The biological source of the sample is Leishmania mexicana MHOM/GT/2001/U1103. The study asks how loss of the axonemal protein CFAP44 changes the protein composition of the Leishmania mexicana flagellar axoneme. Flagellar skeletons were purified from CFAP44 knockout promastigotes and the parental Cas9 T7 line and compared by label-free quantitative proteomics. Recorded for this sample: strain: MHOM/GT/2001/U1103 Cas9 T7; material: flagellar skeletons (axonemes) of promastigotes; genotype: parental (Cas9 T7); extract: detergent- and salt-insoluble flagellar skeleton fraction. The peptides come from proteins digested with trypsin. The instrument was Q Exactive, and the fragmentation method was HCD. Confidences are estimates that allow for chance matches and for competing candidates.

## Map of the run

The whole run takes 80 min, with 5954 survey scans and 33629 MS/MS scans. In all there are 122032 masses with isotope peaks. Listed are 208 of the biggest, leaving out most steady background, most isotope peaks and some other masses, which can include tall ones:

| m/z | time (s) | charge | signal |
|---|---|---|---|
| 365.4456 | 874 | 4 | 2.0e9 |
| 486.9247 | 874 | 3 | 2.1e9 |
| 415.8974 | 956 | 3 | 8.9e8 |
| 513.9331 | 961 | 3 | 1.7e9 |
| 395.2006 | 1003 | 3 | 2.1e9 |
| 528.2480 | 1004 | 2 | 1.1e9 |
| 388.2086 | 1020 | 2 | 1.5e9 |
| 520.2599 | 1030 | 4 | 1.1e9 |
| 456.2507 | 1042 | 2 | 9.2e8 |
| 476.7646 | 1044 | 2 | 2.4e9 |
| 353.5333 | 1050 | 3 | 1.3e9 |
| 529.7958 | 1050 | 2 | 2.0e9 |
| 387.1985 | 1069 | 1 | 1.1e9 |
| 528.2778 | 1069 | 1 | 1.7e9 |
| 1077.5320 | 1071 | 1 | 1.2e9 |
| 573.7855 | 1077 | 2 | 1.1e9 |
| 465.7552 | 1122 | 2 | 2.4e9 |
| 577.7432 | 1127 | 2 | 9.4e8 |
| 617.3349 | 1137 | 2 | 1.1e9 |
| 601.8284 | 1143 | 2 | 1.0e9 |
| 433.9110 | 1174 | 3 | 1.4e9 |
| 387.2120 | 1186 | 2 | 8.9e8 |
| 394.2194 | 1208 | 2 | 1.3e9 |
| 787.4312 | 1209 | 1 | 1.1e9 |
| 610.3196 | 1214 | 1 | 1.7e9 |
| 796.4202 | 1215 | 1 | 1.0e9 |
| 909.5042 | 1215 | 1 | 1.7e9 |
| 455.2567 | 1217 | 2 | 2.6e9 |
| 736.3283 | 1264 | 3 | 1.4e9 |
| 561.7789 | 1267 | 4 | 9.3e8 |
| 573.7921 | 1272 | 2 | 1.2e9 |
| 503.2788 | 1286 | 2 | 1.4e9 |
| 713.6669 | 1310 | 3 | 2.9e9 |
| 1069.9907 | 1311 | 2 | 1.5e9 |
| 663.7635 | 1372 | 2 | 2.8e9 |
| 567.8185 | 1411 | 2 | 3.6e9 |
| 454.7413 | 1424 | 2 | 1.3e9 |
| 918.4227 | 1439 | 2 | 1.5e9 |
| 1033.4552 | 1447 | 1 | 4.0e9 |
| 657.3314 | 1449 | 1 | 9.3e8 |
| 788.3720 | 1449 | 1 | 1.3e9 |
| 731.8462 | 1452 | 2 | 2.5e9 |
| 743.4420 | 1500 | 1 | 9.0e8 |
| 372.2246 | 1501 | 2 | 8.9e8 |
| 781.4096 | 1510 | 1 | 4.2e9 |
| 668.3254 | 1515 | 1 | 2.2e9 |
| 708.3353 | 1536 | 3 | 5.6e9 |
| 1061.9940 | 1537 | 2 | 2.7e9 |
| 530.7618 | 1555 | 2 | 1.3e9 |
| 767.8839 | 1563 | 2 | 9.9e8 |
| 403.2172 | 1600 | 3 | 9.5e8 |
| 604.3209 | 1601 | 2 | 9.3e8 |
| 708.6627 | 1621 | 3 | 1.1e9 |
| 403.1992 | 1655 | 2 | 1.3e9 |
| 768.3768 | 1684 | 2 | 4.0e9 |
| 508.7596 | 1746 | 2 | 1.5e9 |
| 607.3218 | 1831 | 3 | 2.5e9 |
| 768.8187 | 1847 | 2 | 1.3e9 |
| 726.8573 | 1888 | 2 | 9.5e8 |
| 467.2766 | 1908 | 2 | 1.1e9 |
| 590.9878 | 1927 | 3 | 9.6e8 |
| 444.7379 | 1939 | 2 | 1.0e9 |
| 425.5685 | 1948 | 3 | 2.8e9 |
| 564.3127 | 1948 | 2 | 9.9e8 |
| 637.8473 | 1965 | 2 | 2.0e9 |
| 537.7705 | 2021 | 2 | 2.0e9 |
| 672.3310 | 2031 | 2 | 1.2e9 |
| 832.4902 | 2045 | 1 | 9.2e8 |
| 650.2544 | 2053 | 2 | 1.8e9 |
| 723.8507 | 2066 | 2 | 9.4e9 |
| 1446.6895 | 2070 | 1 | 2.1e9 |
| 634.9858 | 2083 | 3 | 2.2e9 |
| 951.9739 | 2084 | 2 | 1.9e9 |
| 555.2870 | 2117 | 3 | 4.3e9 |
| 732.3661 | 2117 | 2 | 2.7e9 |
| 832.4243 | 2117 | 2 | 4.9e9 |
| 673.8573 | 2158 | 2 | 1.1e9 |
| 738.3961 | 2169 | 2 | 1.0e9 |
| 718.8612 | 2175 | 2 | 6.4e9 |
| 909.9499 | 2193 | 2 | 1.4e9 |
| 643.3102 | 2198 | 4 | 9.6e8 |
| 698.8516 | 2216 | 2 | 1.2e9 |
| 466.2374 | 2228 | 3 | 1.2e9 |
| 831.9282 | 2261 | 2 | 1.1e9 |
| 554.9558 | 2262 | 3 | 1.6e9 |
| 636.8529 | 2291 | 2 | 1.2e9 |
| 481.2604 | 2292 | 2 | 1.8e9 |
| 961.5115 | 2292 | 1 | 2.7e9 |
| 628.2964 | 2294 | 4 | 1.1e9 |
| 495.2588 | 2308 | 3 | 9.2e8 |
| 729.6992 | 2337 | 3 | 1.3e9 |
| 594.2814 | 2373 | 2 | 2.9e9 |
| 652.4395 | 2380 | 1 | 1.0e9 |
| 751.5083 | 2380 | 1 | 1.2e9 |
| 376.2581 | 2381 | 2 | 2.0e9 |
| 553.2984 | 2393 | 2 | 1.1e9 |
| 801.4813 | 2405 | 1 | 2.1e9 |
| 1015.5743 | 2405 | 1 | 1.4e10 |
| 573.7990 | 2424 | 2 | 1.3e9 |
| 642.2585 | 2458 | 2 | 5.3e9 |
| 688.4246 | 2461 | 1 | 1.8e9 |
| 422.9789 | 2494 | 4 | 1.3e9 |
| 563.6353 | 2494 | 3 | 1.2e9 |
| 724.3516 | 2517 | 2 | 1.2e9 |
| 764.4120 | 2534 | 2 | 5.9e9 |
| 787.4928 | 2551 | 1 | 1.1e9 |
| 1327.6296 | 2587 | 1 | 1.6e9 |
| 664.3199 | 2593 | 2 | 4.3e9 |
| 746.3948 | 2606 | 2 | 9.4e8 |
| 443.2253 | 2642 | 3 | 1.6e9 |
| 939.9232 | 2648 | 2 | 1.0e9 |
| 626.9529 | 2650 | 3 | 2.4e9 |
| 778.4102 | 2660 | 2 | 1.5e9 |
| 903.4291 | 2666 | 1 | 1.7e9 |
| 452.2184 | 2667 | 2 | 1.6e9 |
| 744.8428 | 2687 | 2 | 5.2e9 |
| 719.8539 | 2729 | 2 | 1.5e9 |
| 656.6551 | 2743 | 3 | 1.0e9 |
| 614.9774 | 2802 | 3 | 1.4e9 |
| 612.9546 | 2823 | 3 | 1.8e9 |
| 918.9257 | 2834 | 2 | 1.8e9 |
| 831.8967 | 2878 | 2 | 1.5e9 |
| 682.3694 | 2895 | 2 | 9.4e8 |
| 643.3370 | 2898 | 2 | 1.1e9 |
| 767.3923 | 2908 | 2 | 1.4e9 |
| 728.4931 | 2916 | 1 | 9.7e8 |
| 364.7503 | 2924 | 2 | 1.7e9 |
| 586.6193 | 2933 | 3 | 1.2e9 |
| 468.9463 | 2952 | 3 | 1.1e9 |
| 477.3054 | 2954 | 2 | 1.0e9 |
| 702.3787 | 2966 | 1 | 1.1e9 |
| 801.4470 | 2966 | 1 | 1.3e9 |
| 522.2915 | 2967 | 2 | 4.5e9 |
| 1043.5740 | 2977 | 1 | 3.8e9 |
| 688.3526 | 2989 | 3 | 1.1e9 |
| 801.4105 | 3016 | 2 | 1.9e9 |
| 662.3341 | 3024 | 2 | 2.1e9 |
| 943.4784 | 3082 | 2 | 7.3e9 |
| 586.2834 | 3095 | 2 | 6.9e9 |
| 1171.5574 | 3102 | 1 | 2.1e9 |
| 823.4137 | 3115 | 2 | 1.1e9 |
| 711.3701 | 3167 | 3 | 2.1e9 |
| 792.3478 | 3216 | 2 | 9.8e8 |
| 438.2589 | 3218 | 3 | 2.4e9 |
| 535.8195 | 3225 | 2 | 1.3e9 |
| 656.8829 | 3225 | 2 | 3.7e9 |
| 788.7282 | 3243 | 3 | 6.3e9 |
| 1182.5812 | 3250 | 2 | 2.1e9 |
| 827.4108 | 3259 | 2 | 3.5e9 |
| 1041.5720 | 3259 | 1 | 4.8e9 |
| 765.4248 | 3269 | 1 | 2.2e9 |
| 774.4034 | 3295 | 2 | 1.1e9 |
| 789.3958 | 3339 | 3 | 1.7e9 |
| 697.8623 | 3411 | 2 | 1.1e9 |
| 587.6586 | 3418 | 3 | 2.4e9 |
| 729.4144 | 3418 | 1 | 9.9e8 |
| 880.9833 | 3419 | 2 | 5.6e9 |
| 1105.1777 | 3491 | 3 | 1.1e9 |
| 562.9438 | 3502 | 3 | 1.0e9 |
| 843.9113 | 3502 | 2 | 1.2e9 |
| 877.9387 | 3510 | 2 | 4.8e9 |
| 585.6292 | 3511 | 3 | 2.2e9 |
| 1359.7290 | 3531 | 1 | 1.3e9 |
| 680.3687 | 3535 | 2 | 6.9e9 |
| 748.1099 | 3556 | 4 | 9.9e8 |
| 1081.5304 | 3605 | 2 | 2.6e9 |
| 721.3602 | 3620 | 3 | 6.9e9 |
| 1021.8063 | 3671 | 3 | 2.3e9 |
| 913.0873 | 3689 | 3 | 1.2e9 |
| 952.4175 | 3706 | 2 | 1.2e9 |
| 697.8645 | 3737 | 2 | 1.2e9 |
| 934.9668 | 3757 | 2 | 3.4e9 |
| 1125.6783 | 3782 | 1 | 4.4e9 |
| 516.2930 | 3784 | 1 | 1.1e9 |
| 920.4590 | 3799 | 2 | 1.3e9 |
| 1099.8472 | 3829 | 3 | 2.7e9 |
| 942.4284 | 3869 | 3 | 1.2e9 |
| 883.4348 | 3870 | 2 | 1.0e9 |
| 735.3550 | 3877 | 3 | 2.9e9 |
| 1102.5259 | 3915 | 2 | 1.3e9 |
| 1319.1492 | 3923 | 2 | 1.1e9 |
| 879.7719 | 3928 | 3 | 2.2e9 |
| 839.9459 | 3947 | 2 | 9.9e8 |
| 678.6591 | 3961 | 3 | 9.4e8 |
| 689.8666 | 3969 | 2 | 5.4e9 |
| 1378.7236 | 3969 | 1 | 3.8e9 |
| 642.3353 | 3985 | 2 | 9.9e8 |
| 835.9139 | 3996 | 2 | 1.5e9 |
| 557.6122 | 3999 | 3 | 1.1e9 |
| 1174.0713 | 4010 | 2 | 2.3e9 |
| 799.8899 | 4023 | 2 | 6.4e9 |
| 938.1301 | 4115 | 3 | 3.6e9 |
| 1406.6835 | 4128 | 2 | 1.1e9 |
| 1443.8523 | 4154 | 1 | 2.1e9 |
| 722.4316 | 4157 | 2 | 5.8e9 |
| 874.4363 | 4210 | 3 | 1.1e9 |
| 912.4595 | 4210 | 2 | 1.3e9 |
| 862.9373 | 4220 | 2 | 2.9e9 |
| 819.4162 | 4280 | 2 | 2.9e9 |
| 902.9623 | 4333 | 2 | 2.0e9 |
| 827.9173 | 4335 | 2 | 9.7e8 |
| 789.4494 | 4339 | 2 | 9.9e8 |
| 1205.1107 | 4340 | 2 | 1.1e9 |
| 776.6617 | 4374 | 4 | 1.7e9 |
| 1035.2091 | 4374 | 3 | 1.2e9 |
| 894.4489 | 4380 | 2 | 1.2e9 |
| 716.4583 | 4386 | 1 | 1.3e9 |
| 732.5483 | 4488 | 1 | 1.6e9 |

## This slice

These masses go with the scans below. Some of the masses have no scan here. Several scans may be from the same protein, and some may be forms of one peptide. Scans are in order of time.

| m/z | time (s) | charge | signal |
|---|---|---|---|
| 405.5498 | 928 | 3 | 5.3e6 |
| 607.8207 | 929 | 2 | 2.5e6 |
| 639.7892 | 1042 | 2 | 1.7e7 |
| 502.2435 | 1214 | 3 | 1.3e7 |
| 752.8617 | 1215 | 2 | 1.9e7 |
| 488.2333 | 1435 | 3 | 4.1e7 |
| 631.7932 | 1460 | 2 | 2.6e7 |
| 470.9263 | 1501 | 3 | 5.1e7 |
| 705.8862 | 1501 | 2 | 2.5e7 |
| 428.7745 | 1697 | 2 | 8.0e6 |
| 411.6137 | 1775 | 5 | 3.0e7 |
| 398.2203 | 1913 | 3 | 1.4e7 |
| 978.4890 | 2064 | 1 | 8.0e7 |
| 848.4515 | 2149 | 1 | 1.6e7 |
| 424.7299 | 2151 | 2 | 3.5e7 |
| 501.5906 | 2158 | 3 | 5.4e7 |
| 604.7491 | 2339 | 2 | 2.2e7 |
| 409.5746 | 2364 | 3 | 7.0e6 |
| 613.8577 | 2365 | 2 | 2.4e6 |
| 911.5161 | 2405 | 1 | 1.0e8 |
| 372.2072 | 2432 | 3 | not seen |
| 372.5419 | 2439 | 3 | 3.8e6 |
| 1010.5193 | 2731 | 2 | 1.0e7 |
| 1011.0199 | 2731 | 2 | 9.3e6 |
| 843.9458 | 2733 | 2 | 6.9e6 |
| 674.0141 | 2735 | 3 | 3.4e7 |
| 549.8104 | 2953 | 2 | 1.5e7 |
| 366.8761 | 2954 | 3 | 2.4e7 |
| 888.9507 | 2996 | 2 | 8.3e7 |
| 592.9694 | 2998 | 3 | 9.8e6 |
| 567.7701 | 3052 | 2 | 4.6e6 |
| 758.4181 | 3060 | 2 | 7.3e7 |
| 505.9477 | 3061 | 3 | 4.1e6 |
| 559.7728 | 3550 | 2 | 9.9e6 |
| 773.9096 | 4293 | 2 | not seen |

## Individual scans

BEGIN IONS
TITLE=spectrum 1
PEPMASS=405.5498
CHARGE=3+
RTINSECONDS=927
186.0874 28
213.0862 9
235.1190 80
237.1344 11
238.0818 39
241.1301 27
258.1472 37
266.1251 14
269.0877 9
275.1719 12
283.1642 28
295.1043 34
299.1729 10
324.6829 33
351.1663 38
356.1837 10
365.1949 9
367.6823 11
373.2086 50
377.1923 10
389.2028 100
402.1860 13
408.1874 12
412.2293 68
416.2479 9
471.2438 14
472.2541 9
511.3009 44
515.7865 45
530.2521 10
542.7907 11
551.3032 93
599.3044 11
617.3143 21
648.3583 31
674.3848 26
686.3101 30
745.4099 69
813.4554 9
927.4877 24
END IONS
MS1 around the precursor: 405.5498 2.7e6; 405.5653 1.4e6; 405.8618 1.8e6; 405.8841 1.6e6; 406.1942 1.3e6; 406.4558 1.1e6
Candidate: GNNAIPHVHQK
Estimated confidence: 99%
Explained peaks: 258.15: y2-NH3, 269.09: b3-NH3, 275.17: y2, 299.17: int NAI, 324.68: y5++, 365.19: int VHQ, 373.21: y6++, 412.23: y3, 471.24: int PHVH, 511.30: y4, 599.30: int PHVHQ, 648.36: y5, 745.41: y6

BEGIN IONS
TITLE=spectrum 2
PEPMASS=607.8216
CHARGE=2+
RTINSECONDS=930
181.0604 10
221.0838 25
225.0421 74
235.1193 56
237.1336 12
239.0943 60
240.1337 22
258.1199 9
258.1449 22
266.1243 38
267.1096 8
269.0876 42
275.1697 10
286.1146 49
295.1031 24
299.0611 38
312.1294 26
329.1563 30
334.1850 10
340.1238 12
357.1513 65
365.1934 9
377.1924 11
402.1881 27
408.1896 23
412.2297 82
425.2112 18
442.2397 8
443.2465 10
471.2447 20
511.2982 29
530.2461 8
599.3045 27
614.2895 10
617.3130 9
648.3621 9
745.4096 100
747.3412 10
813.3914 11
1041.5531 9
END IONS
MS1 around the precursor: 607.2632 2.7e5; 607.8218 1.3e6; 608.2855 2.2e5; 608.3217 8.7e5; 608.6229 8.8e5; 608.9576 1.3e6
Same neutral mass as scan 1, in a different charge state and at about the same time. Recurring here: scan 1's y2, y3, y4, y5 and y6.
Candidate: GNNAIPHVHQK
Estimated confidence: 99%
Explained peaks: 235.12: int PH, 237.13: int HV, 258.12: a3, 258.14: y2-NH3, 266.12: int HQ, 269.09: b3-NH3, 275.17: y2, 286.11: b3, 329.16: a4, 334.19: int PHV, 340.12: b4-NH3, 357.15: b4, 365.19: int VHQ, 412.23: y3, 471.24: int PHVH, 511.30: y4, 599.30: parent-NH3++, 648.36: y5, 745.41: y6

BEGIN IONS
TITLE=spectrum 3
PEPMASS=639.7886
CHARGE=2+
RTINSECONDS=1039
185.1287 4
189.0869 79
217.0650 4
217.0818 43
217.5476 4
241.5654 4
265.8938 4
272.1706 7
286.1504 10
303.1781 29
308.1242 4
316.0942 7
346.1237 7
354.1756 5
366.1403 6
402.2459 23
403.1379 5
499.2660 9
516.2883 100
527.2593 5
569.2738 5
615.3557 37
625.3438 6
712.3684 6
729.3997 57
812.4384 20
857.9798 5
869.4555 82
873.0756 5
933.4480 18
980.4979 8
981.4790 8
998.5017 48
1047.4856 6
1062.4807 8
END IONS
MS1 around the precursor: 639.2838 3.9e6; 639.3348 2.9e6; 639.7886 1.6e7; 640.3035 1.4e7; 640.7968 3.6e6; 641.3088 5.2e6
Candidate: SEEGM[+15.9949]NVNVQR
Estimated confidence: 99%
Explained peaks: 189.09: a2, 217.08: b2, 286.15: y2-NH3, 303.18: y2, 346.12: b3, 402.25: y3, 499.27: y4-NH3, 516.29: y4, 615.36: y5, 712.37: y6-NH3, 729.40: y6, 812.44: y7-CH4SO, 869.46: y8-CH4SO, 933.45: y8, 998.50: y9-CH4SO

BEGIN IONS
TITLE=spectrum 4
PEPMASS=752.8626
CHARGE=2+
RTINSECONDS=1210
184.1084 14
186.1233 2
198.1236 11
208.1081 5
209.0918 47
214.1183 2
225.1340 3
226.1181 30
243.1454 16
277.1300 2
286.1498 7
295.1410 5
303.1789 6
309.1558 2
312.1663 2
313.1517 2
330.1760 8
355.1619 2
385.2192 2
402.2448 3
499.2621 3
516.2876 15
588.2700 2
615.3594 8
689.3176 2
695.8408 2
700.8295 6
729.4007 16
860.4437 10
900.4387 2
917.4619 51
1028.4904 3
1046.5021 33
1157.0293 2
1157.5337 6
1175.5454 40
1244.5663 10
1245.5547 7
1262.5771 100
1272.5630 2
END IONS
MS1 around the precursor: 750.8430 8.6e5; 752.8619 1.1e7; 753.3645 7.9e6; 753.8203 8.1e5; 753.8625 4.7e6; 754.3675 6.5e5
Compared with scan 3, the neutral mass is about 226.15 Da heavier. Shared peaks include scan 3's y2, y3, y4, y5 and y6.
Candidate: NKSEEGMNVNVQR
Estimated confidence: 99%
Explained peaks: 186.12: int NV-CO, 214.12: int NV, 225.13: b2-H2O, 226.12: b2-NH3, 243.15: b2, 286.15: y2-NH3, 303.18: y2, 312.17: b3-H2O, 313.15: b3-NH3, 330.18: b3, 385.22: y3-NH3, 402.24: y3, 499.26: y4-NH3, 516.29: y4, 588.27: b5, 615.36: y5, 695.84: y12++, 729.40: y6, 860.44: y7, 900.44: y8-NH3, 917.46: y8, 1028.49: y9-H2O, 1046.50: y9, 1157.53: y10-H2O, 1175.55: y10, 1244.57: y11-H2O, 1245.55: y11-NH3, 1262.58: y11

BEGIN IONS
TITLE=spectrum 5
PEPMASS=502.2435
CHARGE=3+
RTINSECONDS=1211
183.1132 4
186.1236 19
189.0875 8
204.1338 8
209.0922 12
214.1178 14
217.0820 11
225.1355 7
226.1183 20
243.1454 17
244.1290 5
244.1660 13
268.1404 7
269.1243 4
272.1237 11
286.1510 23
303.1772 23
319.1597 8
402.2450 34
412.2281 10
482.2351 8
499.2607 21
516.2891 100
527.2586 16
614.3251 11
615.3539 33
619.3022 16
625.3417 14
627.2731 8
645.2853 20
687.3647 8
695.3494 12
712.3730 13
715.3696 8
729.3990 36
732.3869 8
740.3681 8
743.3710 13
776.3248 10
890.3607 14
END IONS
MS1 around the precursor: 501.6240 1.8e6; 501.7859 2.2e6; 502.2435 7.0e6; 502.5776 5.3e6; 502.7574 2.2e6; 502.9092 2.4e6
Same neutral mass as scan 4, at another charge and at about the same time. Recurring here: that scan's b2, y2, y3, y4, y5 and y6.
Candidate: NKSEEGMNVNVQR
Estimated confidence: 99%
Explained peaks: 186.12: int NV-CO, 189.09: int SE-CO, 214.12: int NV, 217.08: int SE, 225.14: b2-H2O, 226.12: b2-NH3, 243.15: b2, 286.15: y2-NH3, 303.18: y2, 402.25: y3, 499.26: y4-NH3, 516.29: y4, 615.35: y5, 627.27: b6-H2O, 645.29: b6, 712.37: y6-NH3, 729.40: y6, 776.32: b7, 890.36: b8

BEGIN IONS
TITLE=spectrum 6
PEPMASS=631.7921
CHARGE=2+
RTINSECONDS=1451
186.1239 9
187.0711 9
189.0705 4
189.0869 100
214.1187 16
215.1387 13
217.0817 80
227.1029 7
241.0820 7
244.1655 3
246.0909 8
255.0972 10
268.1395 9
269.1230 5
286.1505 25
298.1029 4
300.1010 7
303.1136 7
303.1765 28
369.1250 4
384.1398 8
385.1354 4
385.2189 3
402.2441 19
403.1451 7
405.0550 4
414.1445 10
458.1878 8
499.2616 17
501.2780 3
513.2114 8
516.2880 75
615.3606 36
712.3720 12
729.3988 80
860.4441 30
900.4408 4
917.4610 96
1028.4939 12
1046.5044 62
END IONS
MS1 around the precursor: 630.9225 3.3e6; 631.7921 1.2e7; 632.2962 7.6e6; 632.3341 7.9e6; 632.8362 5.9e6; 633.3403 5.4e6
Compared with scan 3, this peptide measures about 15.99 Da lighter. Recurring here: that scan's b2, y2, y3, y4, y5 and y6. Shifted by that mass: that scan's y8 to 917.46.
Candidate: SEEGMNVNVQR
Estimated confidence: 99%
Explained peaks: 186.12: int NV-CO, 187.07: int EG, 189.07: int GM, 189.09: a2, 214.12: int NV, 217.08: b2, 246.09: int MN, 286.15: y2-NH3, 303.11: int GMN, 303.18: y2, 385.14: b4-H2O, 385.22: y3-NH3, 402.24: y3, 403.15: b4, 499.26: y4-NH3, 516.29: y4, 615.36: y5, 712.37: y6-NH3, 729.40: y6, 860.44: y7, 900.44: y8-NH3, 917.46: y8, 1028.49: y9-H2O, 1046.50: y9

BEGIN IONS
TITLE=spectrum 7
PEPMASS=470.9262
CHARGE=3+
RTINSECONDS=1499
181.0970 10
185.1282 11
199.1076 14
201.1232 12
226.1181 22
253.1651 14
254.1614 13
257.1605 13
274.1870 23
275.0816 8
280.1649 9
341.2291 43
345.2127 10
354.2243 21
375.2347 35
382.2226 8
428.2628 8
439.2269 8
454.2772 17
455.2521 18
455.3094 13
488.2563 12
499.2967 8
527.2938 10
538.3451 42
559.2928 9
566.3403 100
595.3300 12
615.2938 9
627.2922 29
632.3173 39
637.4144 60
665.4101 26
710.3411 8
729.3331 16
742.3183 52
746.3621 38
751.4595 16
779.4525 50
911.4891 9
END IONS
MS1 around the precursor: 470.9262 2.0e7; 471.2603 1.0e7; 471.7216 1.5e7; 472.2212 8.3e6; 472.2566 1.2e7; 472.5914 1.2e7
Candidate: ALRPQVNC[+57.0215]PTVR
Estimated confidence: 99%
Explained peaks: 181.10: int PT-H2O, 185.13: b2, 199.11: int PT, 201.12: int TV, 226.12: int PQ, 254.16: int RP, 257.16: y2-NH3, 274.19: y2, 275.08: int NC[+57.0215], 341.23: b3, 375.23: y3, 439.23: int PQVN, 454.28: y4-H2O, 538.35: a5, 566.34: b5, 615.29: y5-NH3, 632.32: y5, 637.41: a6, 665.41: b6, 729.33: y6-NH3, 746.36: y6, 751.46: a7, 779.45: b7

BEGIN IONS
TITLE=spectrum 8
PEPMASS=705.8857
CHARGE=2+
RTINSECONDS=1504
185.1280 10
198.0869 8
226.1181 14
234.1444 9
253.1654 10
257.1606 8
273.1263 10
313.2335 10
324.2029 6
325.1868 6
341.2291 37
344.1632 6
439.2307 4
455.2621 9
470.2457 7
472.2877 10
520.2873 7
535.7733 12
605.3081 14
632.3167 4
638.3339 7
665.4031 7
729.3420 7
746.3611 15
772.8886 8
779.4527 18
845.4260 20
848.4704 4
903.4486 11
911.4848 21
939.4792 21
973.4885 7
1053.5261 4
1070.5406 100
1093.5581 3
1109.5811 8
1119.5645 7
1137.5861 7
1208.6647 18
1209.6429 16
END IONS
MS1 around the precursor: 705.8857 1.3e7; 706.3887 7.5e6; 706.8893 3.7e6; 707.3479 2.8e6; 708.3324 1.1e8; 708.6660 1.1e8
Same neutral mass as scan 7, in a different charge state and at about the same time. The peaks in common include that scan's b2, b3, b6, b7, y5 and y6.
Candidate: ALRPQVNC[+57.0215]PTVR
Estimated confidence: 99%
Explained peaks: 185.13: b2, 226.12: int PQ, 257.16: y2-NH3, 313.23: a3, 324.20: b3-NH3, 325.19: int PQV, 341.23: b3, 439.23: int PQVN, 455.26: y4-NH3, 470.25: b8++, 472.29: y4, 535.77: y9++, 605.31: y10-NH3++, 632.32: y5, 665.40: b6, 729.34: y6-NH3, 746.36: y6, 779.45: b7, 845.43: y7, 911.48: a8, 939.48: b8, 973.49: y8, 1070.54: y9, 1109.58: a10, 1119.56: b10-H2O, 1137.59: b10

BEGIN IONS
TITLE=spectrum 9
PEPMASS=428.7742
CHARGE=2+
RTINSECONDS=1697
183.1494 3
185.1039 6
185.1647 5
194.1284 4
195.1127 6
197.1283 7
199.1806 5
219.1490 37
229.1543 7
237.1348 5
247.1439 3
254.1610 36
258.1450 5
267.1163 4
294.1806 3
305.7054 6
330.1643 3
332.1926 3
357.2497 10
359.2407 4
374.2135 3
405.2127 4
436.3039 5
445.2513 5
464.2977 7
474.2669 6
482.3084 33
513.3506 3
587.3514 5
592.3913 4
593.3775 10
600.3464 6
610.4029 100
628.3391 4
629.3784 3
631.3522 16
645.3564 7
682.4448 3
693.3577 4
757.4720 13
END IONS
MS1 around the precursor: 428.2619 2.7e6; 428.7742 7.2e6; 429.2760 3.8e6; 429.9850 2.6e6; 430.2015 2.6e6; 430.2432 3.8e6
Candidate: VFPRPLK
Estimated confidence: 99%
Explained peaks: 219.15: a2, 247.14: b2, 254.16: int PR, 305.71: y5++, 357.25: y3, 464.30: int PRPL, 513.35: y4, 593.38: y5-NH3, 610.40: y5, 757.47: y6

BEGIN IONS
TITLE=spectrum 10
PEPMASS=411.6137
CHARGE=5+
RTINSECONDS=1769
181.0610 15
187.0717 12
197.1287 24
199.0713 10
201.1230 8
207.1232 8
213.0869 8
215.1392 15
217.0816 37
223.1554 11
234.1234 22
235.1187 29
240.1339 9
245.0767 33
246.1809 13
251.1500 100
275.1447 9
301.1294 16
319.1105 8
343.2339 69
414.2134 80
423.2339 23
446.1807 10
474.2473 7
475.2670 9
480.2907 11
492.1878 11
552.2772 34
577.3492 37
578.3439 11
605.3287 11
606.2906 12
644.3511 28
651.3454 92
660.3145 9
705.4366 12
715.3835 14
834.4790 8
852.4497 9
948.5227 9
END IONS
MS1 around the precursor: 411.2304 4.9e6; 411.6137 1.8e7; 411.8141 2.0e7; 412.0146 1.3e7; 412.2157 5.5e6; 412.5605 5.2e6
Candidate: unidentified

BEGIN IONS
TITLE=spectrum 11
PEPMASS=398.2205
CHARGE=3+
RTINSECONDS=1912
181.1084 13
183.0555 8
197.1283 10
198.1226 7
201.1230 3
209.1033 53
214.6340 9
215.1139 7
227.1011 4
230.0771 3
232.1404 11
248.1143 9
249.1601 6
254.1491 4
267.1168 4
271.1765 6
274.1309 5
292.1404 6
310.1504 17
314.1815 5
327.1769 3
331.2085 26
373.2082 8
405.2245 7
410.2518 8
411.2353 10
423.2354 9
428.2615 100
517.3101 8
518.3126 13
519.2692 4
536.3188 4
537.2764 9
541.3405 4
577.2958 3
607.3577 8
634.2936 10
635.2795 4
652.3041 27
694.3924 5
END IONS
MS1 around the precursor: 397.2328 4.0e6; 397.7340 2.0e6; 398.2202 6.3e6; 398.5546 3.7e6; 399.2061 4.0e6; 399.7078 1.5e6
Candidate: HATINDLPVGR
Estimated confidence: 99%
Explained peaks: 181.11: a2, 197.13: int PV, 209.10: b2, 214.63: y4++, 215.11: y2-NH3, 230.08: int ND, 232.14: y2, 254.15: int PVG, 271.18: y5++, 292.14: b3-H2O, 310.15: b3, 314.18: y3-NH3, 331.21: y3, 405.22: b4-H2O, 410.25: y4-H2O, 411.24: y4-NH3, 423.24: b4, 428.26: y4, 519.27: b5-H2O, 537.28: b5, 541.34: y5, 634.29: b6-H2O, 635.28: b6-NH3, 652.30: b6

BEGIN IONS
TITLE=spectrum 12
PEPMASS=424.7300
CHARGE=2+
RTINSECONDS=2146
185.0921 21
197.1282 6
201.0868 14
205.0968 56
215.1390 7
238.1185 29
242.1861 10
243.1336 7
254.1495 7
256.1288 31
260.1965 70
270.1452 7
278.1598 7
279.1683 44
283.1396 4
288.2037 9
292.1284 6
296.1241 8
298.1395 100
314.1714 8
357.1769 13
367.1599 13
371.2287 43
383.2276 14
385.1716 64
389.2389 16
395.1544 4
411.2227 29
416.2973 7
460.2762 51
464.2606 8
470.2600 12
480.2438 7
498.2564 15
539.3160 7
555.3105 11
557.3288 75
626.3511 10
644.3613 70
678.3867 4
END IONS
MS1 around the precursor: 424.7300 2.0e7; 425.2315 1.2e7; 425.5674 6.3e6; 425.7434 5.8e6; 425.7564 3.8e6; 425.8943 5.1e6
Candidate: GFSPAELK
Estimated confidence: 99%
Explained peaks: 185.09: int SP, 201.09: int AE, 205.10: b2, 215.14: int EL-CO, 238.12: int SPA-H2O, 242.19: y2-H2O, 243.13: int EL, 256.13: int SPA, 260.20: y2, 279.17: y5++, 292.13: b3, 298.14: int PAE, 314.17: y6-NH3++, 371.23: y3-H2O, 385.17: int SPAE, 389.24: y3, 411.22: int PAEL, 460.28: y4, 539.32: y5-H2O, 557.33: y5, 626.35: y6-H2O, 644.36: y6

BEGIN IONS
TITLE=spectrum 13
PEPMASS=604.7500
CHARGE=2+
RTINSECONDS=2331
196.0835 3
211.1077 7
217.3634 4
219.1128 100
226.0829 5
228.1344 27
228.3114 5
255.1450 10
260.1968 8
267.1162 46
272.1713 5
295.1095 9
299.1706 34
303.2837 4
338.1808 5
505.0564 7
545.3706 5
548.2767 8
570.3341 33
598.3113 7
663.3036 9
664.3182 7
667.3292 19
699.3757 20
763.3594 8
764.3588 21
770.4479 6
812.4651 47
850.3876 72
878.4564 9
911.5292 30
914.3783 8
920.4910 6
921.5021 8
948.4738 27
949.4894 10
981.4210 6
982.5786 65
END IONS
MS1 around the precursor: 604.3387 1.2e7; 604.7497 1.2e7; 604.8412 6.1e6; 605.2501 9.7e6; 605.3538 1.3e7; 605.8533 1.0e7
Candidate: no reliable match

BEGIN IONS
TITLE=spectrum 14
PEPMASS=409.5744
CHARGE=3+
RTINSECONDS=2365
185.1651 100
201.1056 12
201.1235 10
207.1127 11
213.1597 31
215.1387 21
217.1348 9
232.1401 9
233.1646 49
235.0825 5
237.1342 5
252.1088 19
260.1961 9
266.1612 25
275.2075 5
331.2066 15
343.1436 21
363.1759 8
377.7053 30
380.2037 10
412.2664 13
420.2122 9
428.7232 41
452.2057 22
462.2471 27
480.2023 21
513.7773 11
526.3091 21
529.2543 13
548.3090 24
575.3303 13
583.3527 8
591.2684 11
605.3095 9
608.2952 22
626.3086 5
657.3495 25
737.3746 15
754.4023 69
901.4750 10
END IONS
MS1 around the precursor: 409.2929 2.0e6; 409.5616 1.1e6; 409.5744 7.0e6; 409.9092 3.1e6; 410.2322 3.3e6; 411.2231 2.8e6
Candidate: LVLFPMNHKK
Estimated confidence: 99%
Explained peaks: 185.17: a2, 213.16: b2, 252.11: int NH, 266.16: int HK, 275.21: y2, 343.14: int PMN, 377.71: y6++, 380.20: int NHK, 412.27: y3, 480.20: int PMNH, 526.31: y4, 608.30: int PMNHK, 657.35: y5, 737.37: y6-NH3, 754.40: y6, 901.48: y7

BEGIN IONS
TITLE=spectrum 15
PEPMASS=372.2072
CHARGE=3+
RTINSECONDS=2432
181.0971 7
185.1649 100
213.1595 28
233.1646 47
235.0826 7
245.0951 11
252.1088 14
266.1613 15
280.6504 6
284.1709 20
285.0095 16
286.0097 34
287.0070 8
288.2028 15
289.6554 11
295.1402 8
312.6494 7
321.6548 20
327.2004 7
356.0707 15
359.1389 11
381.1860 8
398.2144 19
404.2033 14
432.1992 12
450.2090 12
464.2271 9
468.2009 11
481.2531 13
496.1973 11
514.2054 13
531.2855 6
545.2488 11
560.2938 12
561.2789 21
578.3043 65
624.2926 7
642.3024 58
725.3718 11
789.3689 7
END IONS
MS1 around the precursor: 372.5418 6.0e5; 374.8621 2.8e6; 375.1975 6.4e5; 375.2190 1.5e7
Against scan 14, the neutral mass is about 112.10 Da lighter. Shared peaks include that scan's b2. Moved by the same mass, divided by the ion's charge: that scan's y5 to 545.25 (y4 here), y6 to 642.30 (y5 here), y6++ to 321.65 (y5++ here), y7 to 789.37 (y6 here).
Candidate: LVLFPM[+15.9949]NHK
Estimated confidence: 99%
Explained peaks: 185.16: a2, 213.16: b2, 266.16: y2-H2O, 284.17: y2, 289.66: y5-CH4SO++, 321.65: y5++, 359.14: int PM[+15.9949]N, 381.19: y3-NH3, 398.21: y3, 481.25: y4-CH4SO, 496.20: int PM[+15.9949]NH, 545.25: y4, 578.30: y5-CH4SO, 642.30: y5, 725.37: y6-CH4SO, 789.37: y6

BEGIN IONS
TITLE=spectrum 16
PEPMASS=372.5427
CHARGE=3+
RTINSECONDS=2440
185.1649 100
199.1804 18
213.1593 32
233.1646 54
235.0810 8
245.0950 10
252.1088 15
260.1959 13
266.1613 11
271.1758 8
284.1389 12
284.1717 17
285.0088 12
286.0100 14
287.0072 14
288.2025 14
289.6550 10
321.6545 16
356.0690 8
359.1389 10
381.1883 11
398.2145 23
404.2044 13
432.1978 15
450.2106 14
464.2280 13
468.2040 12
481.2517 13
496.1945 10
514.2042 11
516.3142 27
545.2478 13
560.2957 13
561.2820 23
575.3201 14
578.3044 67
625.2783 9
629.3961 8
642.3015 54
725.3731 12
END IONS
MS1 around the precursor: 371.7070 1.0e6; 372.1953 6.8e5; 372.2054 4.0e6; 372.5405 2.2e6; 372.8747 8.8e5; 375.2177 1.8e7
Candidate: LVLFPM[+15.9949]NHK at M+1
Estimated confidence: 99%
Explained peaks: 185.16: a2, 213.16: b2, 266.16: y2-H2O, 284.17: y2, 289.66: y5-CH4SO++, 321.65: y5++, 359.14: int PM[+15.9949]N, 381.19: y3-NH3, 398.21: y3, 481.25: y4-CH4SO, 496.19: int PM[+15.9949]NH, 545.25: y4, 578.30: y5-CH4SO, 625.28: y5-NH3, 642.30: y5, 725.37: y6-CH4SO

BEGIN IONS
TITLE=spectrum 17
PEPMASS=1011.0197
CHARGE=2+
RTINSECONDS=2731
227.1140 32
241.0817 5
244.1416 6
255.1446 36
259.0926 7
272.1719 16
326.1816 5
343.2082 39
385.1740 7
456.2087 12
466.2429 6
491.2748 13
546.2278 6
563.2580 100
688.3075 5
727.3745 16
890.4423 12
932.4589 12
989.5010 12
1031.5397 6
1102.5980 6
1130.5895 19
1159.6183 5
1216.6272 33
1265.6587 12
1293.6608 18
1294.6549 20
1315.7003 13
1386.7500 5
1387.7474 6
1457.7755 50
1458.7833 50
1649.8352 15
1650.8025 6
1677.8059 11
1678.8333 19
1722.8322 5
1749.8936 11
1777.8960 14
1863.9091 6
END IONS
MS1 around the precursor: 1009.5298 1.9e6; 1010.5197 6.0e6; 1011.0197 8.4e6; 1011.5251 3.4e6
Candidate: SRFGDAAVGAVVYPSAEAPR at M+1
Estimated confidence: 99%
Explained peaks: 227.11: b2-NH3, 244.14: b2, 255.14: y2-NH3, 272.17: y2, 326.18: y3-NH3, 343.21: y3, 385.17: int PSAE, 456.21: int PSAEA, 546.23: b5-NH3, 563.26: b5, 688.31: b7-NH3, 727.37: y7, 890.44: y8, 932.46: b10, 989.50: y9, 1031.54: b11, 1102.60: a12, 1130.59: b12, 1159.62: y11, 1216.63: y12, 1265.66: a13, 1293.66: b13, 1294.65: b13 isotope, 1315.70: y13, 1386.75: y14, 1387.75: y14 isotope, 1457.78: y15, 1458.78: y15 isotope, 1649.84: a17, 1677.81: b17

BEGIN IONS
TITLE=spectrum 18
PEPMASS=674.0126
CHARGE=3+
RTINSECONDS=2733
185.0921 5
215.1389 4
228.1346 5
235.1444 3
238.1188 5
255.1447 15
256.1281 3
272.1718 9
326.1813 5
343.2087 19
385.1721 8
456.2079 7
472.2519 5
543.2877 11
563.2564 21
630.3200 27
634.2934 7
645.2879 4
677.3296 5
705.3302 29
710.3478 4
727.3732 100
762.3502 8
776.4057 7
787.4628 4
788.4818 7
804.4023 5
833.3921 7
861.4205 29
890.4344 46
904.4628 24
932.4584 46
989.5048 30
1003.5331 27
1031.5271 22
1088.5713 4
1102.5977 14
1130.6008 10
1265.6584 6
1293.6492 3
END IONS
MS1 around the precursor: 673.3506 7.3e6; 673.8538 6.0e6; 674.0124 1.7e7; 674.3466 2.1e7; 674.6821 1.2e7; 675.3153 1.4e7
Candidate: SRFGDAAVGAVVYPSAEAPR
Estimated confidence: 99%
Explained peaks: 185.09: int PS, 228.13: int AVG, 238.12: int PSA-H2O, 255.14: y2-NH3, 256.13: int PSA, 272.17: y2, 326.18: y3-NH3, 343.21: y3, 385.17: int PSAE, 456.21: int PSAEA, 472.25: y4, 543.29: y5, 563.26: b5, 630.32: y6, 634.29: b6, 705.33: b7, 710.35: y7-NH3, 727.37: y7, 776.41: a8, 804.40: b8, 861.42: b9, 890.43: y8, 904.46: a10, 932.46: b10, 989.50: y9, 1003.53: a11, 1031.53: b11, 1088.57: y10, 1102.60: a12, 1130.60: b12, 1265.66: a13, 1293.65: b13

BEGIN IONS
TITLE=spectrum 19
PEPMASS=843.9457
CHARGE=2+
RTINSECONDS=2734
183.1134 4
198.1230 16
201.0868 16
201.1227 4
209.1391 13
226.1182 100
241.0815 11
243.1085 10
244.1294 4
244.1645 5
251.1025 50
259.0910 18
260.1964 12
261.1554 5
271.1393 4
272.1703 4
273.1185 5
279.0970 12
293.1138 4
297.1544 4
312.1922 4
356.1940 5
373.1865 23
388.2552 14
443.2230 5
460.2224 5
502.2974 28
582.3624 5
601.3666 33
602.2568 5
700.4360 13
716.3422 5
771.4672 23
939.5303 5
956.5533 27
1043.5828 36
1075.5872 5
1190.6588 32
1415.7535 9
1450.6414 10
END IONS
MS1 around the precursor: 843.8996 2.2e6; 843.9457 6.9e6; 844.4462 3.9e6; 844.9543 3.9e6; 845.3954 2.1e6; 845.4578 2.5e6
Candidate: EAAPQFSGQAVVNGAIK
Estimated confidence: 99%
Explained peaks: 198.12: int PQ-CO, 201.09: b2, 226.12: int PQ, 243.11: int NGA, 244.13: a3, 260.20: y2, 271.14: int VNG, 273.12: int SGQ, 297.15: int APQ, 356.19: int GQAV, 373.19: int PQF, 388.26: y4, 502.30: y5, 601.37: y6, 700.44: y7, 771.47: y8, 939.53: y10-NH3, 956.55: y10, 1043.58: y11, 1190.66: y12, 1415.75: y14

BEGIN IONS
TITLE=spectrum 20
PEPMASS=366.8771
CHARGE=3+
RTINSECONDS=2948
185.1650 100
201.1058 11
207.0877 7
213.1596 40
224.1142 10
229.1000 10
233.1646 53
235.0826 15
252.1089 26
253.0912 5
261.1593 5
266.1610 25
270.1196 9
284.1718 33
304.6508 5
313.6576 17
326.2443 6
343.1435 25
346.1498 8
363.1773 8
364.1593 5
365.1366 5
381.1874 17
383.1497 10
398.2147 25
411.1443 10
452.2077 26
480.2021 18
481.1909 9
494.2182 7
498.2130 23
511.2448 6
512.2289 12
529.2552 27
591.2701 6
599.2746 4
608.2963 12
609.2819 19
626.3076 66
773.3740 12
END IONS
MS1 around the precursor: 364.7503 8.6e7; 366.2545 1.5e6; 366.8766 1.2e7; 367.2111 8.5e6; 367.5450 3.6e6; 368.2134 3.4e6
Against scan 15, this peptide measures about 15.99 Da lighter. The peaks in common include scan 15's b2, y2 and y3. Shifted by that mass, divided by the ion's charge: scan 15's y4 to 529.26, y5 to 626.31, y5++ to 313.66, y6 to 773.37.
Candidate: LVLFPMNHK
Estimated confidence: 99%
Explained peaks: 185.17: a2, 201.11: int PM-CO, 213.16: b2, 224.11: int NH-CO, 229.10: int PM, 233.16: int LF-CO, 252.11: int NH, 261.16: int LF, 266.16: y2-H2O, 284.17: y2, 313.66: y5++, 326.24: b3, 343.14: int PMN, 381.19: y3-NH3, 383.15: int MNH, 398.21: y3, 480.20: int PMNH, 511.24: y4-H2O, 512.23: y4-NH3, 529.26: y4, 609.28: y5-NH3, 626.31: y5, 773.37: y6

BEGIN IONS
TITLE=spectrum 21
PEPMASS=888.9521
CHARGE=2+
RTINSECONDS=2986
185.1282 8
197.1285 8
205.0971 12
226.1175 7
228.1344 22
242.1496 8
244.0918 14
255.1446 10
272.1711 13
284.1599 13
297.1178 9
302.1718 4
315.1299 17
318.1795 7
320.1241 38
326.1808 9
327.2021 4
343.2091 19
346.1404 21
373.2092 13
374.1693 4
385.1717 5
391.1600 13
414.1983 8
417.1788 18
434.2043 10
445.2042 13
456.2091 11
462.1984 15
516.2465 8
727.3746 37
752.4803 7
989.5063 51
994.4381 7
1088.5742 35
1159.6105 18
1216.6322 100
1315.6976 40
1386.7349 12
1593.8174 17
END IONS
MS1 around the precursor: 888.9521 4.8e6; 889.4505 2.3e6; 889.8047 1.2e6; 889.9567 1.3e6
Against scan 18, the neutral mass is about 243.13 Da lighter. Recurring here: that scan's y2, y3, y7, y9 and y10. Shifted by that mass: scan 18's b5 to 320.12 (b3 here), b6 to 391.16 (b4 here), b7 to 462.20 (b5 here).
Candidate: FGDAAVGAVVYPSAEAPR
Estimated confidence: 99%
Explained peaks: 205.10: b2, 228.13: int AVG, 242.15: int AAV, 244.09: int GDA, 255.14: y2-NH3, 272.17: y2, 315.13: int GDAA, 320.12: b3, 326.18: y3-NH3, 327.20: int VGAV, 343.21: y3, 385.17: int PSAE, 391.16: b4, 434.20: a5, 456.21: int PSAEA, 462.20: b5, 727.37: y7, 989.51: y9, 1088.57: y10, 1159.61: y11, 1216.63: y12, 1315.70: y13, 1386.73: y14

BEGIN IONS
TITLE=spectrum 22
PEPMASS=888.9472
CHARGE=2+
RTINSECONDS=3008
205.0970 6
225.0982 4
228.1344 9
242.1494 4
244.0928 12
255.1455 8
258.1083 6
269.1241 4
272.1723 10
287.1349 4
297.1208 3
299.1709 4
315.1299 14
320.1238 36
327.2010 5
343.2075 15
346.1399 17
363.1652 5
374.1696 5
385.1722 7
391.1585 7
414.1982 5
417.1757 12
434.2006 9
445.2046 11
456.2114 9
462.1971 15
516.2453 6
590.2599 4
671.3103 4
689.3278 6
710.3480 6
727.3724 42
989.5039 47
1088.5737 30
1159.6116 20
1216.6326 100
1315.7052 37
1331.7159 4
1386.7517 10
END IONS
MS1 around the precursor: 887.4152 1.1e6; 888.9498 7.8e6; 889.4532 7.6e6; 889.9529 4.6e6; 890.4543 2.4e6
The same precursor as scan 21 and at about the same time. Recurring here: scan 21's y3, y7, y9, y10, y11, y12, y13 and y14.
Candidate: FGDAAVGAVVYPSAEAPR
Estimated confidence: 99%
Explained peaks: 205.10: b2, 228.13: int AVG, 242.15: int AAV, 244.09: int GDA, 255.15: y2-NH3, 258.11: int DAA, 272.17: y2, 299.17: int AAVG, 315.13: int GDAA, 320.12: b3, 327.20: int VGAV, 343.21: y3, 363.17: a4, 385.17: int PSAE, 391.16: b4, 434.20: a5, 456.21: int PSAEA, 462.20: b5, 671.31: b8-H2O, 689.33: b8, 710.35: y7-NH3, 727.37: y7, 989.50: y9, 1088.57: y10, 1159.61: y11, 1216.63: y12, 1315.71: y13, 1386.75: y14

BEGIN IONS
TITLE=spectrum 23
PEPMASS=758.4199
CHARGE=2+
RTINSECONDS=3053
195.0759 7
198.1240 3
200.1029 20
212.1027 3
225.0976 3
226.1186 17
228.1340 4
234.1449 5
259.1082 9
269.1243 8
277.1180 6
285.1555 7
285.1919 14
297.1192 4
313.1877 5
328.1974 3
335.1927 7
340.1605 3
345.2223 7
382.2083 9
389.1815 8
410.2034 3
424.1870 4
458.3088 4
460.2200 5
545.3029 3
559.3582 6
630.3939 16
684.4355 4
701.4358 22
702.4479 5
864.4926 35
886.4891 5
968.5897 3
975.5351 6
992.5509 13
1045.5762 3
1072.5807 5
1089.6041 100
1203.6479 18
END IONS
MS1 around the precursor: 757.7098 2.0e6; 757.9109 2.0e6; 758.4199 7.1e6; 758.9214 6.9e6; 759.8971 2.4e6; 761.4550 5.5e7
Candidate: AAGLNPQYAATIGIR
Estimated confidence: 99%
Explained peaks: 198.12: int PQ-CO, 200.10: b3, 212.10: int NP, 226.12: int PQ, 228.13: int LN, 285.16: int GLN, 285.19: a4, 313.19: b4, 328.20: y3-NH3, 340.16: int NPQ, 345.22: y3, 382.21: int GLNP, 389.18: int PQY, 410.20: b5-NH3, 458.31: y4, 460.22: int PQYA, 545.30: y10++, 559.36: y5, 630.39: y6, 701.44: y7, 864.49: y8, 992.55: y9, 1072.58: y10-NH3, 1089.60: y10, 1203.65: y11

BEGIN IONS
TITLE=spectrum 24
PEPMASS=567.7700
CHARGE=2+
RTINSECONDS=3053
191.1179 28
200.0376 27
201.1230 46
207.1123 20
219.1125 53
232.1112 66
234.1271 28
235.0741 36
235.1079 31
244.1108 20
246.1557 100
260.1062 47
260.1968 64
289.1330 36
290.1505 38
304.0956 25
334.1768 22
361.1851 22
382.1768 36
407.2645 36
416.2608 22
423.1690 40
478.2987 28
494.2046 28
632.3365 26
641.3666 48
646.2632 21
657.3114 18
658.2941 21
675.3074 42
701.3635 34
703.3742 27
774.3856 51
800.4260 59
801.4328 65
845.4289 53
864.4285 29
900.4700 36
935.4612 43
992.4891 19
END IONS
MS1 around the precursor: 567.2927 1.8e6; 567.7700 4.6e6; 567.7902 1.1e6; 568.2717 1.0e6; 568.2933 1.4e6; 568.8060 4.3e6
Candidate: SM[+15.9949]C[+57.0215]VYAFLK
Estimated confidence: 99%
Explained peaks: 235.07: b2, 260.20: y2, 407.26: y3, 478.30: y4, 641.37: y5, 900.47: y7

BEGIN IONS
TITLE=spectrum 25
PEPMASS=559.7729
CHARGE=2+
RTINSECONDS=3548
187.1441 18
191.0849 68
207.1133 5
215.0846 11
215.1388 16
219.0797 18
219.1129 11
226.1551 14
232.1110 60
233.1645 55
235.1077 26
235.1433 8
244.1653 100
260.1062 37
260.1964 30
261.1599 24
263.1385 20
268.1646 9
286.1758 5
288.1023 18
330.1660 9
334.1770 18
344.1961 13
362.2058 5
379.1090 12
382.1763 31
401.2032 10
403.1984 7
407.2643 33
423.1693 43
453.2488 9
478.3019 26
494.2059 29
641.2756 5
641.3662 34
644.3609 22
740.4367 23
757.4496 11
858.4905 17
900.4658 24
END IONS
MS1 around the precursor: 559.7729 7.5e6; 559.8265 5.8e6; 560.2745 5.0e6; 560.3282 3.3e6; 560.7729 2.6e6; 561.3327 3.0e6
Relative to scan 24, this peptide measures about 15.99 Da lighter. Recurring here: that scan's y2, y3, y4, y5 and y7. Moved by the same mass: scan 24's b2 to 219.08.
Candidate: SMC[+57.0215]VYAFLK
Estimated confidence: 99%
Explained peaks: 191.08: a2, 219.08: b2, 260.20: y2, 334.18: int VYA, 362.21: y6-NH3++, 379.11: b3, 382.18: int YAF, 407.26: y3, 423.17: int C[+57.0215]VY, 478.30: y4, 494.21: int C[+57.0215]VYA, 641.37: y5, 740.44: y6, 900.47: y7

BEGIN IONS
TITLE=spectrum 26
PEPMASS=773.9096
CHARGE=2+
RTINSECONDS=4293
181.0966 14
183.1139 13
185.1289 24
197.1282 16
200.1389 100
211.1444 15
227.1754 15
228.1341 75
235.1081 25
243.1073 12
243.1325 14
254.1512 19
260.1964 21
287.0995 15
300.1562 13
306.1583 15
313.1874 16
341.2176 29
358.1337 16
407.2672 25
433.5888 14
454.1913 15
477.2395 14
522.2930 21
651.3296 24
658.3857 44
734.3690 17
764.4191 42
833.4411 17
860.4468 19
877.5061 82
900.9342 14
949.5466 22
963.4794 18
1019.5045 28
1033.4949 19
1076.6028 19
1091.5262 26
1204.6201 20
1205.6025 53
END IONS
Candidate: IADGNAQLLEDFLK
Estimated confidence: 99%
Explained peaks: 185.13: b2, 243.11: int GNA, 260.20: y2, 287.10: int DGN, 300.16: b3, 313.19: int AQL, 358.13: int ADGN, 407.27: y3, 454.19: b5-NH3, 522.29: y4, 764.42: y6, 877.51: y7, 1076.60: y9

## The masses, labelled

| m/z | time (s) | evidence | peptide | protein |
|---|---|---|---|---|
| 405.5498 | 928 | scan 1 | GNNAIPHVHQK | Putative 60S ribosomal protein L13 (E9ALH7) |
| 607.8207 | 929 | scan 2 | GNNAIPHVHQK | Putative 60S ribosomal protein L13 (E9ALH7) |
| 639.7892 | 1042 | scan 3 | SEEGM[+15.9949]NVNVQR | Putative 60S ribosomal protein L13 (E9ALH7) |
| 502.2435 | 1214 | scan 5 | NKSEEGMNVNVQR | Putative 60S ribosomal protein L13 (E9ALH7) |
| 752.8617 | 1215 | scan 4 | NKSEEGMNVNVQR | Putative 60S ribosomal protein L13 (E9ALH7) |
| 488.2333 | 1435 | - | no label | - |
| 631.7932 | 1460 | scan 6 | SEEGMNVNVQR | Putative 60S ribosomal protein L13 (E9ALH7) |
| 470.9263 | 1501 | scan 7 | ALRPQVNC[+57.0215]PTVR | Putative 60S ribosomal protein L13 (E9ALH7) |
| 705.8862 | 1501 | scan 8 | ALRPQVNC[+57.0215]PTVR | Putative 60S ribosomal protein L13 (E9ALH7) |
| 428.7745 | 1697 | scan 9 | VFPRPLK | Putative 60S ribosomal protein L13 (E9ALH7) |
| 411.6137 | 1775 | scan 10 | no label | - |
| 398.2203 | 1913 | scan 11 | HATINDLPVGR | thioredoxin-dependent peroxiredoxin (E9AW04) |
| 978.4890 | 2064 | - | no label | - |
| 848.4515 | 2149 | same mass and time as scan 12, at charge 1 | GFSPAELK | Putative 60S ribosomal protein L13 (E9ALH7) |
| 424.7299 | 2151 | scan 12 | GFSPAELK | Putative 60S ribosomal protein L13 (E9ALH7) |
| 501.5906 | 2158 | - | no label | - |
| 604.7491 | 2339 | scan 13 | no label | - |
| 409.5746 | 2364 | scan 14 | LVLFPMNHKK | Putative 60S ribosomal protein L13 (E9ALH7) |
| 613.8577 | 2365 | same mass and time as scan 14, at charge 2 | LVLFPMNHKK | Putative 60S ribosomal protein L13 (E9ALH7) |
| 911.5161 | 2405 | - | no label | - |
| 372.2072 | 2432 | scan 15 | LVLFPM[+15.9949]NHK | Putative 60S ribosomal protein L13 (E9ALH7) |
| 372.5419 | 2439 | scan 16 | LVLFPM[+15.9949]NHK at M+1 | Putative 60S ribosomal protein L13 (E9ALH7) |
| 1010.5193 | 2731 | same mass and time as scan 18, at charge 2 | SRFGDAAVGAVVYPSAEAPR | Putative 60S ribosomal protein L13 (E9ALH7) |
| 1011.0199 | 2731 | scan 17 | SRFGDAAVGAVVYPSAEAPR at M+1 | Putative 60S ribosomal protein L13 (E9ALH7) |
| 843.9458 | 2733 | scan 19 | EAAPQFSGQAVVNGAIK | thioredoxin-dependent peroxiredoxin (E9AW04) |
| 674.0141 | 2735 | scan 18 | SRFGDAAVGAVVYPSAEAPR | Putative 60S ribosomal protein L13 (E9ALH7) |
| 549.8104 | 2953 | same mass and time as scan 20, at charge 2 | LVLFPMNHK | Putative 60S ribosomal protein L13 (E9ALH7) |
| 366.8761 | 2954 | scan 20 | LVLFPMNHK | Putative 60S ribosomal protein L13 (E9ALH7) |
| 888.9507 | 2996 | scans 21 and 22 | FGDAAVGAVVYPSAEAPR | Putative 60S ribosomal protein L13 (E9ALH7) |
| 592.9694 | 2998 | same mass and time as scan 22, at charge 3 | FGDAAVGAVVYPSAEAPR | Putative 60S ribosomal protein L13 (E9ALH7) |
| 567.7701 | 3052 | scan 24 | SM[+15.9949]C[+57.0215]VYAFLK | Putative 60S ribosomal protein L13 (E9ALH7) |
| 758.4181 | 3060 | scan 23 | AAGLNPQYAATIGIR | Putative 60S ribosomal protein L13 (E9ALH7) |
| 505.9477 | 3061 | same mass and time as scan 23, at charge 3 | AAGLNPQYAATIGIR | Putative 60S ribosomal protein L13 (E9ALH7) |
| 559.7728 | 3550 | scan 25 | SMC[+57.0215]VYAFLK | Putative 60S ribosomal protein L13 (E9ALH7) |
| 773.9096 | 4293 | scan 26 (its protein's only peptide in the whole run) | IADGNAQLLEDFLK | mannose-6-phosphate isomerase (E9B2T4) (rests on one peptide) |

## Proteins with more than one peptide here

- Scans 1, 2, 3, 4, 5, 6, 7, 8, 9, 12, 14, 15, 16, 17, 18, 20, 21, 22, 23, 24 and 25: 12 peptides of Putative 60S ribosomal protein L13 (LMXM_08_29_2460, E9ALH7). These scans cover residues 4-14, 51-69, 79-101, 108-120, 128-137, 156-175 and 183-191 of its 220 residues.
- Scans 11 and 19: 2 peptides of thioredoxin-dependent peroxiredoxin (LMXM_23_0040, E9AW04). These scans cover residues 40-56 and 170-180 of its 226 residues.